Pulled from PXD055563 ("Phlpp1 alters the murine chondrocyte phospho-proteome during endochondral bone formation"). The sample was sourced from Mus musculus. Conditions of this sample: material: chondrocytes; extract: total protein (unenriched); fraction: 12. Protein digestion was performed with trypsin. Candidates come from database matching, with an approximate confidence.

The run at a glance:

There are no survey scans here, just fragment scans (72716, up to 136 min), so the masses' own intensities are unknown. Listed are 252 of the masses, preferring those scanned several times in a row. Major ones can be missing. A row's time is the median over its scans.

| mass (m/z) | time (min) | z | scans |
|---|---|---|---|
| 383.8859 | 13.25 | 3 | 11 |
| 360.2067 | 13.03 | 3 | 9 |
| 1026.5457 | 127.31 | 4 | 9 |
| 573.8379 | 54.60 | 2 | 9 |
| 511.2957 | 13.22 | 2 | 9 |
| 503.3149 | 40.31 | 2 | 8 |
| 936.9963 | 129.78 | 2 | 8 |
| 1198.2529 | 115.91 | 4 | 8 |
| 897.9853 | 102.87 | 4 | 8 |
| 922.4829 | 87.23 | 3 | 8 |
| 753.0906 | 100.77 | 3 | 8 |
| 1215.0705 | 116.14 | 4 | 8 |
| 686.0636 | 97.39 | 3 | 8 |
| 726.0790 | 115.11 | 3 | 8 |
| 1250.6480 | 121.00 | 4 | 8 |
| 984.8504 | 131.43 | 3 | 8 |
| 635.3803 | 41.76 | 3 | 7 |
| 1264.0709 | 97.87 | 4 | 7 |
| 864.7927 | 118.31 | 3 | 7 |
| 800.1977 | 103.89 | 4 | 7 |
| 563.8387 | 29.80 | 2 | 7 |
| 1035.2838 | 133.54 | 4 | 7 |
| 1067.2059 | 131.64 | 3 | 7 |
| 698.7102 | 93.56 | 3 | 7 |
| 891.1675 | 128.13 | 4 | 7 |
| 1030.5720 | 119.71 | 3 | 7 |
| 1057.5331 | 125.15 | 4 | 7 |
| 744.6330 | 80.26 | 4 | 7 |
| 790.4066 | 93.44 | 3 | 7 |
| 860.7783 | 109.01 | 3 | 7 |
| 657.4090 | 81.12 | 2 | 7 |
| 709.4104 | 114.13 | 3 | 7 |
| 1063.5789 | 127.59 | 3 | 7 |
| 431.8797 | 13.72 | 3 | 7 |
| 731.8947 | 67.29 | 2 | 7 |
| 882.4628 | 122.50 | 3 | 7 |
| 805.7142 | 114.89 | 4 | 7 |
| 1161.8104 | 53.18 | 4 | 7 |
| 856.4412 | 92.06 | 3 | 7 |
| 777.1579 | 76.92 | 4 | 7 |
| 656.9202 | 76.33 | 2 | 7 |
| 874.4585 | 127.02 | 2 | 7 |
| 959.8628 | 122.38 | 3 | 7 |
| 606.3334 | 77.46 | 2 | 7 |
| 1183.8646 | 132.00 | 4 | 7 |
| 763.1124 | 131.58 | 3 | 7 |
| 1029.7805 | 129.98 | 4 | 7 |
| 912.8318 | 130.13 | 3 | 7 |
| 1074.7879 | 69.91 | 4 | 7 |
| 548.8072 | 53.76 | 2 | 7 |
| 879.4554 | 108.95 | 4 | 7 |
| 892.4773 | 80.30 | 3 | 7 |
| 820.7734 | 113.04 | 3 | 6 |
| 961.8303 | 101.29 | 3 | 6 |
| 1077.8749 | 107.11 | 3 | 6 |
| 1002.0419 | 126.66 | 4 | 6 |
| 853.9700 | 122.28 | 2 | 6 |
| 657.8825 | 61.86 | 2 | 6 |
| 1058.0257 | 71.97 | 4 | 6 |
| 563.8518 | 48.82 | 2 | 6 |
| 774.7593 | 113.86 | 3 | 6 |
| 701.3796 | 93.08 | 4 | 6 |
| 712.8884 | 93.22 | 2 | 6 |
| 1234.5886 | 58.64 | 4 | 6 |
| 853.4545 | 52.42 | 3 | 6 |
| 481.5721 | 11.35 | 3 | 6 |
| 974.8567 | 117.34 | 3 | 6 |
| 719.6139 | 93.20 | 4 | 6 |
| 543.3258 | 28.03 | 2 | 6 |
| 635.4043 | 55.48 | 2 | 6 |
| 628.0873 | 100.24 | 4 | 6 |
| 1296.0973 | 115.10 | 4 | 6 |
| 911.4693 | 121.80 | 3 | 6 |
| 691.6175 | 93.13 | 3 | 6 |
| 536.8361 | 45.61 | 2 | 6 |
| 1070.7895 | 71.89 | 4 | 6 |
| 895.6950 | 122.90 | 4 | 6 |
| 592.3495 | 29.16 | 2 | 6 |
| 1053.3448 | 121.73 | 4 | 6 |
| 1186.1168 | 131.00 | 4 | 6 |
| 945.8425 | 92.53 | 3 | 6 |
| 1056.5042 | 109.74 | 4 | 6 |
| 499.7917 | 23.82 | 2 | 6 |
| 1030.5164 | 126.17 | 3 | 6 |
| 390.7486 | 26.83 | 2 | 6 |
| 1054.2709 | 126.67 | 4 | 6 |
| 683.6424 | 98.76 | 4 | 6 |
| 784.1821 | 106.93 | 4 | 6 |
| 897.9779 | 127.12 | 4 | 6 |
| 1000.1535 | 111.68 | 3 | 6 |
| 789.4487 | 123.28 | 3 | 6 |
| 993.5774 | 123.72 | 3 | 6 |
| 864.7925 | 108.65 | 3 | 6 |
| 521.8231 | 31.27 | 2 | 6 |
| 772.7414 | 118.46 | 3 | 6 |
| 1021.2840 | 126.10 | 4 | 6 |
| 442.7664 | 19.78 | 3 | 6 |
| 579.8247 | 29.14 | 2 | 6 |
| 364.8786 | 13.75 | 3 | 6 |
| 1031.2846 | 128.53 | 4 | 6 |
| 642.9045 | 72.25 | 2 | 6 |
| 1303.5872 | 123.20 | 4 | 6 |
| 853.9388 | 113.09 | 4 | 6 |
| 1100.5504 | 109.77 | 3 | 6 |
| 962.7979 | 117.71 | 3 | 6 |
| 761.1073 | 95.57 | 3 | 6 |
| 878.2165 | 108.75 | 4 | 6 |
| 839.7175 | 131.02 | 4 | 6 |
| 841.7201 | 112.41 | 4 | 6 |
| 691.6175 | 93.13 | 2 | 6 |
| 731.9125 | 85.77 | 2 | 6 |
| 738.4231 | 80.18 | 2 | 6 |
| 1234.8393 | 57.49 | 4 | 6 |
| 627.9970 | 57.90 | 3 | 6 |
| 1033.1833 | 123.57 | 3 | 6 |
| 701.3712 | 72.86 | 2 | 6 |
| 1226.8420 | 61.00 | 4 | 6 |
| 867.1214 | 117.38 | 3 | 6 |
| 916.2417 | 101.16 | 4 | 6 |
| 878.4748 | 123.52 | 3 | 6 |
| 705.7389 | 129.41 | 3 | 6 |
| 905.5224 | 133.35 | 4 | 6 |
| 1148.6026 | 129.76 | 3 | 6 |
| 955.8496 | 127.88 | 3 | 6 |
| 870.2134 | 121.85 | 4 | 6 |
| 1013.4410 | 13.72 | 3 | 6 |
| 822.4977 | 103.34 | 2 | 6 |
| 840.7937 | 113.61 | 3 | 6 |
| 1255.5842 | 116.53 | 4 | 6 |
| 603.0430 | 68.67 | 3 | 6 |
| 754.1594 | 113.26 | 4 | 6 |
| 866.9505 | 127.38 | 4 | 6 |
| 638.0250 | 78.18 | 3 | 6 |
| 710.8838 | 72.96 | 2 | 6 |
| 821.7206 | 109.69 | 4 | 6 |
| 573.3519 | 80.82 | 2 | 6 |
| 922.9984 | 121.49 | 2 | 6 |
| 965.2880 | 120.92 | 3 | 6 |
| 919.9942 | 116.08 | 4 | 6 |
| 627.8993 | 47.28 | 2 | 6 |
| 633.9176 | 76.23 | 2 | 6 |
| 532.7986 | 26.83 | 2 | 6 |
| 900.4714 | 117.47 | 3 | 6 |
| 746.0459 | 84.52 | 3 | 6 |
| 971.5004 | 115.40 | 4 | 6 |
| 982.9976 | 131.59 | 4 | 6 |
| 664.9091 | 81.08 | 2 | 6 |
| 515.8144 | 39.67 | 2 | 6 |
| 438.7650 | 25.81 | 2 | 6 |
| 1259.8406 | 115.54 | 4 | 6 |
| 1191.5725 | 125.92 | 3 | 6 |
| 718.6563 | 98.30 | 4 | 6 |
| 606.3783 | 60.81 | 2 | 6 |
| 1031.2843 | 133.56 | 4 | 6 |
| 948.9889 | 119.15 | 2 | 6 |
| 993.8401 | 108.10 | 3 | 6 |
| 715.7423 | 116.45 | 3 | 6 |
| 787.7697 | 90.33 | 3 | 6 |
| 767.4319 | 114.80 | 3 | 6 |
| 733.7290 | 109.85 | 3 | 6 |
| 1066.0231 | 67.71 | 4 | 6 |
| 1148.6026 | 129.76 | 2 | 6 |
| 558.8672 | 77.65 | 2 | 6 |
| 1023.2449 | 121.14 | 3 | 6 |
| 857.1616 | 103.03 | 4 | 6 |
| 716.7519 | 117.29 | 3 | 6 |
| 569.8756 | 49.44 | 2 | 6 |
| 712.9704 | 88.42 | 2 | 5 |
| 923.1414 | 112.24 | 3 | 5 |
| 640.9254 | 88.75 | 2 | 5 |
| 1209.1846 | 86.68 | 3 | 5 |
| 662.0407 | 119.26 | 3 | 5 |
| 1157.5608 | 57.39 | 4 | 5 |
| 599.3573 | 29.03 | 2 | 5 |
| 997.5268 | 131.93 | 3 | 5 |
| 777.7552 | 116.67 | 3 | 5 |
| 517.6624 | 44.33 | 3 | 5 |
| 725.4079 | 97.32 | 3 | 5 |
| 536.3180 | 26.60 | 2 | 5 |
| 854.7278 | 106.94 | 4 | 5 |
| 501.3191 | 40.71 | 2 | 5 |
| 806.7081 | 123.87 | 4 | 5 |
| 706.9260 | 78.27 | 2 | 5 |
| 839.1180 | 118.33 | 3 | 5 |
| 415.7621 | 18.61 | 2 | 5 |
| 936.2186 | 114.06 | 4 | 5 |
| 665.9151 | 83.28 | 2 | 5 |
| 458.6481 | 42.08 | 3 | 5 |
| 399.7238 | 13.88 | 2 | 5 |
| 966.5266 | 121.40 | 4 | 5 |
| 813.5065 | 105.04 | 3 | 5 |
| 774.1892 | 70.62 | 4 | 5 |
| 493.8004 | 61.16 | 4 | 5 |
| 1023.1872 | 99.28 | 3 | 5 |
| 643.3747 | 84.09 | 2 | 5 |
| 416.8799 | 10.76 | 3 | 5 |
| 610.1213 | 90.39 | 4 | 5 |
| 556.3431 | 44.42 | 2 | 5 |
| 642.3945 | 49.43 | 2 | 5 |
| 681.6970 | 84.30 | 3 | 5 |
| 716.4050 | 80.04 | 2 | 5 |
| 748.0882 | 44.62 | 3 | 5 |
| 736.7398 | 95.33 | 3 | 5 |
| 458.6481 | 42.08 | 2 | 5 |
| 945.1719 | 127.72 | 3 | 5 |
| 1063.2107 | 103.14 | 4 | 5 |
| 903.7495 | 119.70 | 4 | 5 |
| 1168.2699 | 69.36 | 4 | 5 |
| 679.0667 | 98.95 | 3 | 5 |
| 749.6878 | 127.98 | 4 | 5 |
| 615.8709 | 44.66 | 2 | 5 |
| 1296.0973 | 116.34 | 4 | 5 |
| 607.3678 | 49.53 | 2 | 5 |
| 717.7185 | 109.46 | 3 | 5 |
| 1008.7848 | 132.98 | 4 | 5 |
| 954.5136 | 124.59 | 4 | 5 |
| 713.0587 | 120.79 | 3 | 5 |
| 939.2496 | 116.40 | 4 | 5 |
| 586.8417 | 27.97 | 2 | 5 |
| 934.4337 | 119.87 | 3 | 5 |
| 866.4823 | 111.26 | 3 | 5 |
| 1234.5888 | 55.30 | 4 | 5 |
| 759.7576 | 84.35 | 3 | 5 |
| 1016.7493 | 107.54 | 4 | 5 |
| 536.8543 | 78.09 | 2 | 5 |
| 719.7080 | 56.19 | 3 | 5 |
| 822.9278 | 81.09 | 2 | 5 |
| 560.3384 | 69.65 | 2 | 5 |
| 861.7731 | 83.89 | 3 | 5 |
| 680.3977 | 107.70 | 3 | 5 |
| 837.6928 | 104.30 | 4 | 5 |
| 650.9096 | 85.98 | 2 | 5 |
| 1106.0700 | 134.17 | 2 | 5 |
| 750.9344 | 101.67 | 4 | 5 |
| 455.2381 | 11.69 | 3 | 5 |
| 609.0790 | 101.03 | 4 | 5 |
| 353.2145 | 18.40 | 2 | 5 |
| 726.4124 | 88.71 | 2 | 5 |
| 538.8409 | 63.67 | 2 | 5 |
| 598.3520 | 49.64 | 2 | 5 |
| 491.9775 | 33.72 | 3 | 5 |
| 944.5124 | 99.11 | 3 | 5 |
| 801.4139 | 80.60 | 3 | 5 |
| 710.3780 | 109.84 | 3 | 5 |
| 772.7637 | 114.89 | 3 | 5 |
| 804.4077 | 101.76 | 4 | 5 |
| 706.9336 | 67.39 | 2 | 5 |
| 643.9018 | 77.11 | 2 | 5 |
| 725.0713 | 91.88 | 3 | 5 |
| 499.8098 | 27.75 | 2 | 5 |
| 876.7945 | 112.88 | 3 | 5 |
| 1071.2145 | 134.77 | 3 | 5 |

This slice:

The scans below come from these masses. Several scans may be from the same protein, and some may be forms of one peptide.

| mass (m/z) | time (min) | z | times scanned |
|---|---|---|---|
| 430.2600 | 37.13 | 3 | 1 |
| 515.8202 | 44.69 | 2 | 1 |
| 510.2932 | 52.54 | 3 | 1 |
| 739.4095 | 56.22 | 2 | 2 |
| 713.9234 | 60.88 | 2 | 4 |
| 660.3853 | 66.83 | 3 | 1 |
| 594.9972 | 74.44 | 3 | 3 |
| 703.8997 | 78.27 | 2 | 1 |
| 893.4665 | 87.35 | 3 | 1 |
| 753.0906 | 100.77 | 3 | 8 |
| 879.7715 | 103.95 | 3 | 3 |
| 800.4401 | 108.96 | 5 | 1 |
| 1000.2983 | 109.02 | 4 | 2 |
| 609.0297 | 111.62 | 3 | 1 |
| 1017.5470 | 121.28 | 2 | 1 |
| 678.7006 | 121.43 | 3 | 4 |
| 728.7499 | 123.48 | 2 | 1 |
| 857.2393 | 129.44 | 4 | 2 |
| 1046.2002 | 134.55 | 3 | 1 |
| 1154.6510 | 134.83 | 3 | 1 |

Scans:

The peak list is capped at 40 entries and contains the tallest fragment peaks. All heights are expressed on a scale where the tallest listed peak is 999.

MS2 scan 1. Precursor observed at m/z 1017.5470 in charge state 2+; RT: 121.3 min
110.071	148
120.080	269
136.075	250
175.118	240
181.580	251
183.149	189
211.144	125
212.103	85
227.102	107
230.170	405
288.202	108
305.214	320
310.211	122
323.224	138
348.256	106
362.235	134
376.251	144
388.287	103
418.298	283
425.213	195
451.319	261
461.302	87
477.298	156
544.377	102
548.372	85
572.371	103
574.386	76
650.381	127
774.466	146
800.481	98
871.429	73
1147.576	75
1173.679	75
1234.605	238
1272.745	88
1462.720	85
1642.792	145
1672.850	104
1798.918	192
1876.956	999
Peak assignments: y1+ +R = 175.12; y3+ +SY = 425.21; y7+ = 871.43; y9+ +YI = 1147.58; y10+ +S = 1234.61; y12+ +VE = 1462.72; y14+ +PI = 1672.85; b1+ +[+304.2071]-G = 362.24; b3+ +PI = 572.37; b5+ +VE = 800.48; a3+ = 544.38; int(PIV) = 310.21; F immonium = 120.08; Y immonium = 136.08; tag ion = 305.21
What it could be:
1. [+304.2071]-GPIVESYIGFIESYR (0.99)
Protein: Dipeptidyl peptidase 3 (Dpp3, Q99KK7)

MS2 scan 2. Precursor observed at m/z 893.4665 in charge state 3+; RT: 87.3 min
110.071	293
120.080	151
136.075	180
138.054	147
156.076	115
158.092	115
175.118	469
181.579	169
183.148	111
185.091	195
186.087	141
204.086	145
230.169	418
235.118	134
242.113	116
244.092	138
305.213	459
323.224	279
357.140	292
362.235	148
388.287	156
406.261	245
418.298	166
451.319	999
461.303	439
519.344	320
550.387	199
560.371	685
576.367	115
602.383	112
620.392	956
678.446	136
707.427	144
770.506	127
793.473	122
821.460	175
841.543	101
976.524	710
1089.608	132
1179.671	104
Peak assignments: y1+ +K[+304.2071] = 451.32; y2+ +V = 550.39; y3+ +Q = 678.45; y4+ +D = 793.47; b1+ +[+304.2071]-T = 406.26; b2+ +L = 519.34; b3+ +T = 620.39; b7+ = 976.52; b8+ +L = 1089.61; b3-H2O+ = 602.38; int(PSG) = 242.11; int(PSGD) = 357.14; F immonium = 120.08; tag ion = 305.21
What it could be:
1. [+304.2071]-TLTPSGDLQETFSGM[+15.9949]DQVK[+304.2071] (0.99)
Protein: Presequence protease, mitochondrial (Pitrm1, Q8K411)

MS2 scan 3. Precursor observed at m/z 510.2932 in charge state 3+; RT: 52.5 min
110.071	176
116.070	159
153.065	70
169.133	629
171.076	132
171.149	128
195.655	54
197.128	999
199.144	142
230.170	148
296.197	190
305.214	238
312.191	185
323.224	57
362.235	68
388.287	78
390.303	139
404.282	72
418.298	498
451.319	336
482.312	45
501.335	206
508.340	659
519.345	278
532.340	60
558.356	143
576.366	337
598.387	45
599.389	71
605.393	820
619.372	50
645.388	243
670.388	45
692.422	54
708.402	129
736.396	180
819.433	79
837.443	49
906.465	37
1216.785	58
Peak assignments: y1+ +K[+304.2071] = 451.32; y2+ +G = 508.34; y3+ +P = 605.39; y4+ +S = 692.42; b1+ +[+304.2071]-I = 418.30; b2+ +T = 519.35; b3+ +G = 576.37; b4+ +C[+57.0215] = 736.40; b5+ +T = 837.44; b2-H2O+ = 501.34; b3-H2O+ = 558.36; b5-H2O+ = 819.43; b6-H2O+ = 906.47; a1+ = 390.30; a4+ = 708.40; tag ion = 305.21
What it could be:
1. [+304.2071]-ITGC[+57.0215]TSPGK[+304.2071] (0.99)
Protein: T-complex protein 1 subunit delta (Cct4, P80315)

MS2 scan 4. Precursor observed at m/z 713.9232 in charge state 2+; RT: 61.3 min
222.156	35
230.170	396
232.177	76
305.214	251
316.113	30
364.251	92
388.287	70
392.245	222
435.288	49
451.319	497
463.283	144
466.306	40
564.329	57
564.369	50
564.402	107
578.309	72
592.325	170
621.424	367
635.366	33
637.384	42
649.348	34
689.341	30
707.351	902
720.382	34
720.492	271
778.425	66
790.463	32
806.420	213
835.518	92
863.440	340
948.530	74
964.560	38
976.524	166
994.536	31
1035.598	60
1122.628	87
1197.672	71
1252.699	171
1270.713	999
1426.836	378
Peak assignments: y1+ +K[+304.2071] = 451.32; y2+ +L = 564.40; y3+ +G = 621.42; y4+ +V = 720.49; y5+ +D = 835.52; y6+ +E = 964.56; y7+ +A = 1035.60; b1+ +[+304.2071]-S = 392.25; b2+ +A = 463.28; b3+ +E = 592.33; b4+ +D = 707.35; b5+ +V = 806.42; b6+ +G = 863.44; b7+ +L = 976.52; b4-H2O+ = 689.34; a1+ = 364.25; a2+ = 435.29; a3+ = 564.33; a5+ = 778.43; a7+ = 948.53; prec+ = 1426.84; int(AED) = 316.11; tag ion = 305.21
What it could be:
1. [+304.2071]-SAEDVGLK[+304.2071] (0.99)
Protein: Replication protein A 70 kDa DNA-binding subunit (Rpa1, Q8VEE4)

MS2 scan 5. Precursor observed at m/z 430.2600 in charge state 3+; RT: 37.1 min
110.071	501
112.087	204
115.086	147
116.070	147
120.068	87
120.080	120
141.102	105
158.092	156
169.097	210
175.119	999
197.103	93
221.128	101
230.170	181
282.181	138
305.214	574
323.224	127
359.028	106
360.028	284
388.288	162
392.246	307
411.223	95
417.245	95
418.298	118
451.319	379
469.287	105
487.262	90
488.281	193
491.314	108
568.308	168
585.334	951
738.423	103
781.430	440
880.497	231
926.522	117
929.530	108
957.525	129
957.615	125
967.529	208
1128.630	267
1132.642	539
Peak assignments: y1+ +R = 175.12; y3+ +LE = 417.25; y4+ +A = 488.28; y5+ +P = 585.33; b1+ +[+304.2071]-S = 392.25; b2+ +V = 491.31; y1-NH3+ = 158.09; y5-NH3+ = 568.31; y7-NH3+ = 781.43; y8-NH3+ = 880.50; int(PAL) = 282.18; int(PALE) = 411.22; R-NH3 immonium = 112.09; tag ion = 305.21
What it could be:
1. [+304.2071]-SVGRPALER (0.99)
Protein: Dipeptidyl peptidase 3 (Dpp3, Q99KK7)

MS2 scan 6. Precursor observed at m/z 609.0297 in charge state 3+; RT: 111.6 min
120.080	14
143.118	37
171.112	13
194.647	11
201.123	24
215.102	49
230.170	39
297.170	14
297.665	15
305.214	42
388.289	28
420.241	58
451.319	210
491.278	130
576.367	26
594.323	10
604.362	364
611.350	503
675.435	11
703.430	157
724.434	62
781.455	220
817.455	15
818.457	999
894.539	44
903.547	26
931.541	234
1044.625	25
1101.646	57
Peak assignments: y1+ +K[+304.2071] = 451.32; y2+ +C[+57.0215] = 611.35; y3+ +I = 724.43; y4+ +G = 781.46; y5+ +I = 894.54; b1+ +[+304.2071]-D = 420.24; b2+ +A = 491.28; b3+ +L = 604.36; b4+ +V = 703.43; b5+ +D = 818.46; b6+ +I = 931.54; b7+ +I = 1044.63; b8+ +G = 1101.65; y2-NH3+ = 594.32; y2-NH3++ = 297.67; a3+ = 576.37; a4+ = 675.44; a6+ = 903.55; int(IG-CO) = 143.12; int(IG) = 171.11; int(VD) = 215.10; tag ion = 305.21
What it could be:
1. [+304.2071]-DALVDIIGIC[+57.0215]K[+304.2071] (0.99)
Protein: Replication protein A 70 kDa DNA-binding subunit (Rpa1, Q8VEE4)

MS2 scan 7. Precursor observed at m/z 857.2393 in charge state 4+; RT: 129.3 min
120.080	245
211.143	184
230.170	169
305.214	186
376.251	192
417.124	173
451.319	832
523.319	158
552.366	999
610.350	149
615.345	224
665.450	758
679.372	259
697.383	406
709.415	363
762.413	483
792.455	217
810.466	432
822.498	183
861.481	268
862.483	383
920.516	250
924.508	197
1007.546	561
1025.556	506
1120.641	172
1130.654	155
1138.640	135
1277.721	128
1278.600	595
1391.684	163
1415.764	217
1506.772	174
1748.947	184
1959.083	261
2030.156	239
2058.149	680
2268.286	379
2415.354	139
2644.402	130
Peak assignments: y1+ +K[+304.2071] = 451.32; y2+ +T = 552.37; y3+ +L = 665.45; b1+ +[+304.2071]-A = 376.25; b2+ +F = 523.32; b3+ +S = 610.35; b4+ +S = 697.38; b5+ +L = 810.47; b6+ +N = 924.51; b7+ +T = 1025.56; b8+ +L = 1138.64; b13+ = 1748.95; b15+ +PI = 1959.08; b16+ +V = 2058.15; b18+ +PL = 2268.29; b19+ +F = 2415.35; b4-H2O+ = 679.37; b5-H2O+ = 792.46; b7-H2O+ = 1007.55; b21-H2O+ = 2644.40; a16+ = 2030.16; int(LP) = 211.14; F immonium = 120.08; tag ion = 305.21
What it could be:
1. [+304.2071]-AFSSLNTLPEDLRPIVPLFC[+57.0215]SVLTK[+304.2071] (0.99)
Protein: Presequence protease, mitochondrial (Pitrm1, Q8K411)
Further peaks fit a co-eluting peptide: [+304.2071]-FYFVGDEDLLEIIGNSK[+304.2071] (3+, m/z 856.47): b2+ = 615.35; y4+ = 709.42; b3+ = 762.41; y5+ = 822.50; b4+ = 861.48

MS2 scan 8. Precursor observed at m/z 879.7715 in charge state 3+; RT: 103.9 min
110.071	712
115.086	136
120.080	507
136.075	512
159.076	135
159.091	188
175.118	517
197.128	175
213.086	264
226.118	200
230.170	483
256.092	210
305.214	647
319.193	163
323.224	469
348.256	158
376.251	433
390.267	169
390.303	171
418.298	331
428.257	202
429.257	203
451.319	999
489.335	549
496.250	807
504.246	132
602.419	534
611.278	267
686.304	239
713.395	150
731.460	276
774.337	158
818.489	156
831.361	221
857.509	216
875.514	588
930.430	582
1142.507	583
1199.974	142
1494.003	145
Peak assignments: y1+ +R = 175.12; y4+ +GYT = 496.25; y5+ +N[+0.9840] = 611.28; y6+ +Y = 774.34; y7+ +G = 831.36; y8+ +V = 930.43; y10+ +PD = 1142.51; b1+ +[+304.2071]-A = 376.25; b2+ +L = 489.34; b3+ +I = 602.42; b4+ +E = 731.46; b5+ +S = 818.49; b6+ +G = 875.51; b6-H2O+ = 857.51; a1+ = 348.26; int(GT) = 159.08; int(PD) = 213.09; F immonium = 120.08; Y immonium = 136.08; tag ion = 305.21
What it could be:
1. [+304.2071]-ALIESGLGTDFSPDVGYN[+0.9840]GYTR (0.99)
Protein: Presequence protease, mitochondrial (Pitrm1, Q8K411)

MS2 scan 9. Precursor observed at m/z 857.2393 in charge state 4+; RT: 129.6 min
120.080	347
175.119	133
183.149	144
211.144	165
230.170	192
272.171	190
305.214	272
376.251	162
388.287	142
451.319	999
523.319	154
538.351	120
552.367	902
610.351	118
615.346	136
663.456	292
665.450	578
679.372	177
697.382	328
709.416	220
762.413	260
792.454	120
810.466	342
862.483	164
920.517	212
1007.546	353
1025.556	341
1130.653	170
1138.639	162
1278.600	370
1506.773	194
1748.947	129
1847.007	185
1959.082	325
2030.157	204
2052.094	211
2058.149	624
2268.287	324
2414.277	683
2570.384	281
Same precursor as scan 7 and at about the same time. Shared peaks include scan 7's b8+, b13+, b15+, b16+, b18+, y1+, y2+ and y3+.
Peak assignments: y1+ +K[+304.2071] = 451.32; y2+ +T = 552.37; y3+ +L = 665.45; b1+ +[+304.2071]-A = 376.25; b2+ +F = 523.32; b3+ +S = 610.35; b4+ +S = 697.38; b5+ +L = 810.47; b7+ +NT = 1025.56; b8+ +L = 1138.64; b13+ = 1748.95; b15+ +PI = 1959.08; b16+ +V = 2058.15; b18+ +PL = 2268.29; b4-H2O+ = 679.37; b5-H2O+ = 792.45; b7-H2O+ = 1007.55; a16+ = 2030.16; int(LP-CO) = 183.15; int(LP) = 211.14; F immonium = 120.08; tag ion = 305.21
What it could be:
1. [+304.2071]-AFSSLNTLPEDLRPIVPLFC[+57.0215]SVLTK[+304.2071] (0.99)
Protein: Presequence protease, mitochondrial (Pitrm1, Q8K411)

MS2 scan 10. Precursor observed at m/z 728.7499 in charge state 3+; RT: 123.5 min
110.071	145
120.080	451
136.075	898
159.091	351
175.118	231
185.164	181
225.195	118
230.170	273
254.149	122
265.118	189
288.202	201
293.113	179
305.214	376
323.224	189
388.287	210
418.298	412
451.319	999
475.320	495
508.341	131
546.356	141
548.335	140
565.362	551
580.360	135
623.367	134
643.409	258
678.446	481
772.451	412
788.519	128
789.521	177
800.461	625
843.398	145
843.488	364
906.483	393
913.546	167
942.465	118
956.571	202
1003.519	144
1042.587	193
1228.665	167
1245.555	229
Peak assignments: y1+ +R = 175.12; y2+ +L = 288.20; y7+ = 800.46; y8+ +L = 913.55; y9+ +E = 1042.59; y10+ +W = 1228.67; b2+ +[+304.2071]-GI = 475.32; b4+ +PA = 643.41; b5+ +E = 772.45; b6+ +A = 843.49; b7+ +L = 956.57; W immonium = 159.09; tag ion = 305.21
What it could be:
1. [+304.2071]-GIPAEALWELPSLQSLR (0.98)
Protein: Leucine-rich repeat-containing G-protein coupled receptor 6 (Lgr6, Q3UVD5)

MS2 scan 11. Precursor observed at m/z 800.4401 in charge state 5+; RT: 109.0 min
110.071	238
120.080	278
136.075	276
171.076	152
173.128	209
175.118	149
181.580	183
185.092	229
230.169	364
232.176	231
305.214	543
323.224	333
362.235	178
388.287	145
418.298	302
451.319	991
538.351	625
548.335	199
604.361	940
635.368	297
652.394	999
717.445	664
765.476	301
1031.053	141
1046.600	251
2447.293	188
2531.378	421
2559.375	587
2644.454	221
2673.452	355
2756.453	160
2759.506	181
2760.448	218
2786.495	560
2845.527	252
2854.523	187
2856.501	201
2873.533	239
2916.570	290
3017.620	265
Peak assignments: y1+ +K[+304.2071] = 451.32; y2+ +S = 538.35; y3+ +N = 652.39; y4+ +L = 765.48; b1+ +[+304.2071]-G = 362.24; b3+ +LE = 604.36; b4+ +I = 717.45; b7+ +LTD = 1046.60; b20+ = 2559.38; b22+ +LN = 2786.50; b23+ +S = 2873.53; y3-NH3+ = 635.37; b23-NH3+ = 2856.50; a20+ = 2531.38; a23+ = 2845.53; tag ion = 305.21
What it could be:
1. [+304.2071]-GLEILTDMSRPVQLSDRETLLNSATTSLNSK[+304.2071] (0.90)
Protein: T-complex protein 1 subunit delta (Cct4, P80315)

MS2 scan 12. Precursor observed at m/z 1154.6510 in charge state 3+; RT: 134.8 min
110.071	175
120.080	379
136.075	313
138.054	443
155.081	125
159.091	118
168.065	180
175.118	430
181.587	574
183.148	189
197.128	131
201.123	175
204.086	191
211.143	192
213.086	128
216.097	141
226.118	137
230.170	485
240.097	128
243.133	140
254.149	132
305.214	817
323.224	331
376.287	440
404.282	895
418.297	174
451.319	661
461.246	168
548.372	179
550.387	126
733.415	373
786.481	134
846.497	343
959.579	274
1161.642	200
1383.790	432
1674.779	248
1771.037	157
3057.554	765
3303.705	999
Peak assignments: y1+ +R = 175.12; y11+ = 1161.64; b5+ = 733.42; b6+ +I = 846.50; b7+ +L = 959.58; tag ion = 305.21
What it could be:
1. [+304.2071]-GGISNILEEM[+15.9949]VVQPLLVSVSALTLATETVR as its M+2 isotope (0.55)
2. none of these (0.45)
Protein: T-complex protein 1 subunit delta (Cct4, P80315), if the peptide is right

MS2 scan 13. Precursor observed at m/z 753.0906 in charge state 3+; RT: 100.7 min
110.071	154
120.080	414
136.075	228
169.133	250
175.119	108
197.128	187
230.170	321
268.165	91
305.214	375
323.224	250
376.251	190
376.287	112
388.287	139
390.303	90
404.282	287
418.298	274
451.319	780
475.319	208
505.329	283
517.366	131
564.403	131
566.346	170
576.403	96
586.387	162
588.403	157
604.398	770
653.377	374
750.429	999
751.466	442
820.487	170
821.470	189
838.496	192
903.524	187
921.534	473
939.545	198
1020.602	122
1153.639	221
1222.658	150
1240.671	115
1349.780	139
Peak assignments: y1+ +K[+304.2071] = 451.32; y2+ +D = 566.35; y3+ +S = 653.38; y4+ +P = 750.43; y5+ +A = 821.47; b1+ +[+304.2071]-L = 418.30; b2+ +S = 505.33; b3+ +V = 604.40; b4+ +F = 751.47; b5+ +S = 838.50; b6+ +T = 939.55; b8+ +VD = 1153.64; b9+ +S = 1240.67; b3-H2O+ = 586.39; b5-H2O+ = 820.49; b6-H2O+ = 921.53; b7-H2O+ = 1020.60; b9-H2O+ = 1222.66; a1+ = 390.30; a3+ = 576.40; int(PV-CO) = 169.13; int(PV) = 197.13; int(PVA) = 268.17; F immonium = 120.08; tag ion = 305.21
What it could be:
1. [+304.2071]-LSVFSTVDSPVAPSDK[+304.2071] (0.99)
Protein: Presequence protease, mitochondrial (Pitrm1, Q8K411)

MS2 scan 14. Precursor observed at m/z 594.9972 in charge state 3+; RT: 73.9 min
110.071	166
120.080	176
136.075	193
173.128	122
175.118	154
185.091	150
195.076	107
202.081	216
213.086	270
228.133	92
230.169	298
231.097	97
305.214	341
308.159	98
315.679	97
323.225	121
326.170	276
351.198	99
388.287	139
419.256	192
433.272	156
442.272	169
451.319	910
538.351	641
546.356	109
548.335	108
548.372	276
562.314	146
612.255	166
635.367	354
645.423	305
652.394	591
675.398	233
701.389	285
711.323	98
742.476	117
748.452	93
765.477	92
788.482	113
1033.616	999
Relative to scan 11, the neutral mass is about 2215.19 Da lighter. Recurring here: that scan's y1+, y2+, y3+ and y4+.
Peak assignments: y1+ +K[+304.2071] = 451.32; y2+ +S = 538.35; y3+ +N = 652.39; y4+ +L = 765.48; b2+ +ET = 231.10; y3-NH3+ = 635.37; y4-NH3+ = 748.45; b2-H2O+ = 213.09; b3-H2O+ = 326.17; tag ion = 305.21
What it could be:
1. ETLLNSATTSLNSK[+304.2071] (0.90)
Protein: T-complex protein 1 subunit delta (Cct4, P80315)

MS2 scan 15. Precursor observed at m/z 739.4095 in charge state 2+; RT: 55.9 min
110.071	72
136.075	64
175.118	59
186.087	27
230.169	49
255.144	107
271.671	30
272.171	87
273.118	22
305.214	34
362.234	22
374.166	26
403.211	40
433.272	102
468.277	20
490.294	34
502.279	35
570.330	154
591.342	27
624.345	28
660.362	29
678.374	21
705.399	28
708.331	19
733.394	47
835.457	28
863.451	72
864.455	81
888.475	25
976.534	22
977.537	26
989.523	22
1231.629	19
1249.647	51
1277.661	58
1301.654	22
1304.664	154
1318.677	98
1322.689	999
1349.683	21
Peak assignments: y1+ +R = 175.12; y2+ +P = 272.17; y3+ +M = 403.21; y4+ +V = 502.28; b1+ +[+304.2071]-G = 362.23; b2+ +Q = 490.29; b3+ +T = 591.34; b4+ +S = 678.37; b6+ +GQ = 863.45; b7+ +I = 976.53; y2-NH3+ = 255.14; b4-H2O+ = 660.36; a6+ = 835.46; tag ion = 305.21; b7+ M+1 = 977.54
What it could be:
1. [+304.2071]-GQTSGQIVMPR (0.99)
Protein: Inosine triphosphate pyrophosphatase (Itpa, Q9D892)

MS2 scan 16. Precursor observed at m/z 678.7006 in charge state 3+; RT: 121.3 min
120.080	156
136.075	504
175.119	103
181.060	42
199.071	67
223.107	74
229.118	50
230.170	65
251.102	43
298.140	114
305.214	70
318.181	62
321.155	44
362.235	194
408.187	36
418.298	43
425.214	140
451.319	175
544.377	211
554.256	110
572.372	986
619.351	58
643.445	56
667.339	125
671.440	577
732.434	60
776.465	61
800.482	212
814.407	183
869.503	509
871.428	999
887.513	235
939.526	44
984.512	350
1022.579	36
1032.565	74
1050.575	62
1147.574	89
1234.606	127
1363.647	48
Same neutral mass as scan 1, at another charge and at about the same time. Shared peaks include scan 1's b1+, b3+, b5+, y1+, y3+, y7+, y9+ and y10+.
Peak assignments: y1+ +R = 175.12; y3+ +SY = 425.21; y4+ +E = 554.26; y5+ +I = 667.34; y6+ +F = 814.41; y7+ +G = 871.43; y8+ +I = 984.51; y9+ +Y = 1147.57; y10+ +S = 1234.61; y11+ +E = 1363.65; b1+ +[+304.2071]-G = 362.24; b3+ +PI = 572.37; b4+ +V = 671.44; b5+ +E = 800.48; b6+ +S = 887.51; b7+ +Y = 1050.58; y2-NH3+ = 321.16; y3-NH3+ = 408.19; b6-H2O+ = 869.50; b7-H2O+ = 1032.57; a3+ = 544.38; a4+ = 643.45; a7+ = 1022.58; int(SY-CO) = 223.11; int(VE) = 229.12; int(SY) = 251.10; int(IGF) = 318.18; F immonium = 120.08; Y immonium = 136.08; tag ion = 305.21
What it could be:
1. [+304.2071]-GPIVESYIGFIESYR (0.99)
Protein: Dipeptidyl peptidase 3 (Dpp3, Q99KK7)

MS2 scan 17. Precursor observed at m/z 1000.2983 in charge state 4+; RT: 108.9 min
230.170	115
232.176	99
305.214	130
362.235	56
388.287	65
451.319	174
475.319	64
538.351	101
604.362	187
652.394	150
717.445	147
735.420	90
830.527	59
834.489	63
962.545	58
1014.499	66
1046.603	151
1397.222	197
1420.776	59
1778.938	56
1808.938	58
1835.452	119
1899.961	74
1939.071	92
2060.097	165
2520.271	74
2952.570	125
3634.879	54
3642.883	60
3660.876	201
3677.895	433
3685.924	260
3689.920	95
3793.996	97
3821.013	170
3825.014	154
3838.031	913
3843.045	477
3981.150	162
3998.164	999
The same neutral mass as scan 11, at another charge and at about the same time. The peaks in common include scan 11's b1+, b3+, b4+, b7+, y1+, y2+ and y3+.
Peak assignments: y1+ +K[+304.2071] = 451.32; y2+ +S = 538.35; y3+ +N = 652.39; y15+ = 1939.07; y24+ = 2952.57; b1+ +[+304.2071]-G = 362.24; b2+ +L = 475.32; b3+ +E = 604.36; b4+ +I = 717.45; b5+ +L = 830.53; b7+ +TD = 1046.60; b10+ +MSR = 1420.78; b16+ = 2060.10; prec+ = 3998.16; tag ion = 305.21
What it could be:
1. [+304.2071]-GLEILTDMSRPVQLSDRETLLNSATTSLNSK[+304.2071] (0.90)
Protein: T-complex protein 1 subunit delta (Cct4, P80315)

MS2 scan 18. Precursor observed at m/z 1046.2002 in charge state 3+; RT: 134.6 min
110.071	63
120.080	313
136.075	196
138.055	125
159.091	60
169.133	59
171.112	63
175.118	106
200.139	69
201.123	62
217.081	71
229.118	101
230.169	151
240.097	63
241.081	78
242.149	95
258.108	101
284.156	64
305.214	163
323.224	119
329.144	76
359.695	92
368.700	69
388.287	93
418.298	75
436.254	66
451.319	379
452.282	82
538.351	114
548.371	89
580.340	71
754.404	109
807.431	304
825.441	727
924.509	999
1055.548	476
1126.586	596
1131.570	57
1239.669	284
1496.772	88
Peak assignments: -
What it could be: none found

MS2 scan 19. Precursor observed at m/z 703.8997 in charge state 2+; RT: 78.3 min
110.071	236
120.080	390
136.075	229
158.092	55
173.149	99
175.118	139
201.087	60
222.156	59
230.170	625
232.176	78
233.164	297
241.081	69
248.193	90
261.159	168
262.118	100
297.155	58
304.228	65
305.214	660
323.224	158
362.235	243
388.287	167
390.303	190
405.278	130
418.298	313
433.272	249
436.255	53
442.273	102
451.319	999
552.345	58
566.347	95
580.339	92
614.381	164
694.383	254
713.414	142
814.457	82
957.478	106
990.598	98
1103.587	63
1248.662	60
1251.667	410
Peak assignments: y1+ +K[+304.2071] = 451.32; y2+ +D = 566.35; y3+ +F = 713.41; b1+ +[+304.2071]-G = 362.24; b2+ +A = 433.27; b3+ +F = 580.34; b4+ +N = 694.38; a2+ = 405.28; a3+ = 552.35; F immonium = 120.08; tag ion = 305.21
What it could be:
1. [+304.2071]-GAFNFDK[+304.2071] (0.99)
Protein: Dipeptidyl peptidase 3 (Dpp3, Q99KK7)

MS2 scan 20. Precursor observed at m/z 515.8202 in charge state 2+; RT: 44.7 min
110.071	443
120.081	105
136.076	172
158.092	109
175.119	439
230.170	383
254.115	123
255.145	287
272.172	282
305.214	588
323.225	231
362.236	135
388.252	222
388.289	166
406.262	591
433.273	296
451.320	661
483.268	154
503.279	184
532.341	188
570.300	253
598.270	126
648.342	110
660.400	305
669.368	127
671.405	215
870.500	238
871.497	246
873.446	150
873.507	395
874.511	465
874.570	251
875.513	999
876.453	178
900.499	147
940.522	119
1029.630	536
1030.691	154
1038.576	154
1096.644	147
Peak assignments: y1+ +R = 175.12; y2+ +P = 272.17; b1+ +[+304.2071]-G = 362.24; b2+ +A = 433.27; b3+ +V = 532.34; y1-NH3+ = 158.09; y2-NH3+ = 255.15; tag ion = 305.21
What it could be:
1. [+304.2071]-GAVGGLPR (0.55)
2. none of these (0.45)
Protein: Solute carrier family 25 member 35 (Slc25a35, Q5SWT3), if the peptide is right

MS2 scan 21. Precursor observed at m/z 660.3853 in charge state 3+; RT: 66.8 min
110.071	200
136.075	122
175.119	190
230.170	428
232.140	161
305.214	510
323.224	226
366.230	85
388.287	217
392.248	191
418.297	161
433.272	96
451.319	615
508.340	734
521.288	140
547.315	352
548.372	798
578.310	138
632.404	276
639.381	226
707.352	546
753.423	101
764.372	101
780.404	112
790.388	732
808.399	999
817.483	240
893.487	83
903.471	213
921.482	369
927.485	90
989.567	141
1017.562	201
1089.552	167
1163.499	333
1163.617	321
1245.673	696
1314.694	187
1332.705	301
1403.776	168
Peak assignments: y1+ +K[+304.2071] = 451.32; y2+ +P = 548.37; b4+ = 817.48; b6+ +AE = 1017.56; b8+ +LD = 1245.67; b9+ +S = 1332.71; b9-H2O+ = 1314.69; a6+ = 989.57; tag ion = 305.21
What it could be:
1. [+304.2071]-RLQDAELDSVPK[+304.2071] (0.90)
Protein: Synaptosomal-associated protein 29 (Snap29, Q9ERB0)
Further peaks fit a co-eluting peptide: [+304.2071]-SEGETIMSSNMGK[+304.2071] (3+, m/z 660.34): y2+ = 508.34; b2+ = 521.29; b3+ = 578.31; y3+ = 639.38; b4+ = 707.35; y4+ = 753.42; b5+ = 808.40; b6+ = 921.48; y6+ = 927.49

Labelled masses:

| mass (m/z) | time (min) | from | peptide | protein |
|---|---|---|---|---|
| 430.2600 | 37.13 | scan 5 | [+304.2071]-SVGRPALER | Dpp3 |
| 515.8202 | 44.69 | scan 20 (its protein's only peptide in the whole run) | [+304.2071]-GAVGGLPR (uncertain) | Slc25a35, if the peptide is right (rests on one peptide) |
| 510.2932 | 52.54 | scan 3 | [+304.2071]-ITGC[+57.0215]TSPGK[+304.2071] | Cct4 |
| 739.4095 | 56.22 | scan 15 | [+304.2071]-GQTSGQIVMPR | Itpa |
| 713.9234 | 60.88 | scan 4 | [+304.2071]-SAEDVGLK[+304.2071] | Rpa1 |
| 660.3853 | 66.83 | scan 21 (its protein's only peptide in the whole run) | [+304.2071]-RLQDAELDSVPK[+304.2071] | Snap29 (rests on one peptide) |
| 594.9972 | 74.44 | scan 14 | ETLLNSATTSLNSK[+304.2071] | Cct4 |
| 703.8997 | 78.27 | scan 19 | [+304.2071]-GAFNFDK[+304.2071] | Dpp3 |
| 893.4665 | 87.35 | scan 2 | [+304.2071]-TLTPSGDLQETFSGM[+15.9949]DQVK[+304.2071] | Pitrm1 |
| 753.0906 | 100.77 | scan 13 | [+304.2071]-LSVFSTVDSPVAPSDK[+304.2071] | Pitrm1 |
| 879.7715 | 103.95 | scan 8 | [+304.2071]-ALIESGLGTDFSPDVGYN[+0.9840]GYTR | Pitrm1 |
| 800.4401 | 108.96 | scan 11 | [+304.2071]-GLEILTDMSRPVQLSDRETLLNSATTSLNSK[+304.2071] | Cct4 |
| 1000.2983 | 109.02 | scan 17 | [+304.2071]-GLEILTDMSRPVQLSDRETLLNSATTSLNSK[+304.2071] | Cct4 |
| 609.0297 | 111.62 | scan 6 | [+304.2071]-DALVDIIGIC[+57.0215]K[+304.2071] | Rpa1 |
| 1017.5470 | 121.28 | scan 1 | [+304.2071]-GPIVESYIGFIESYR | Dpp3 |
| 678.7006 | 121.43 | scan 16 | [+304.2071]-GPIVESYIGFIESYR | Dpp3 |
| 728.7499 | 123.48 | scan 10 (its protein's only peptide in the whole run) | [+304.2071]-GIPAEALWELPSLQSLR | Lgr6 (rests on one peptide) |
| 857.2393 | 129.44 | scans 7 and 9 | [+304.2071]-AFSSLNTLPEDLRPIVPLFC[+57.0215]SVLTK[+304.2071] | Pitrm1 |
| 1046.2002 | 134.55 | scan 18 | no label | - |
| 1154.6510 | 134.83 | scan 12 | [+304.2071]-GGISNILEEM[+15.9949]VVQPLLVSVSALTLATETVR as its M+2 isotope (uncertain) | Cct4, if the peptide is right |

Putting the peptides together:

- Scans 1, 5, 16 and 19: 3 peptides of Dipeptidyl peptidase 3 (Dpp3, Q99KK7). These scans cover residues 305-319, 467-473 and 612-620 of its 738 residues.
- Scans 2, 7, 8, 9 and 13: 4 peptides of Presequence protease, mitochondrial (Pitrm1, Q8K411). These scans cover residues 364-385, 600-624, 729-747 and 956-971 of its 1036 residues.
- Scans 3, 11, 14 and 17: 3 peptides of T-complex protein 1 subunit delta (Cct4, P80315). These scans cover residues 144-174 and 376-384 of its 539 residues. Scan 12 may belong here too.
- Scans 4 and 6: 2 peptides of Replication protein A 70 kDa DNA-binding subunit (Rpa1, Q8VEE4). These scans cover residues 104-111 and 323-333 of its 623 residues.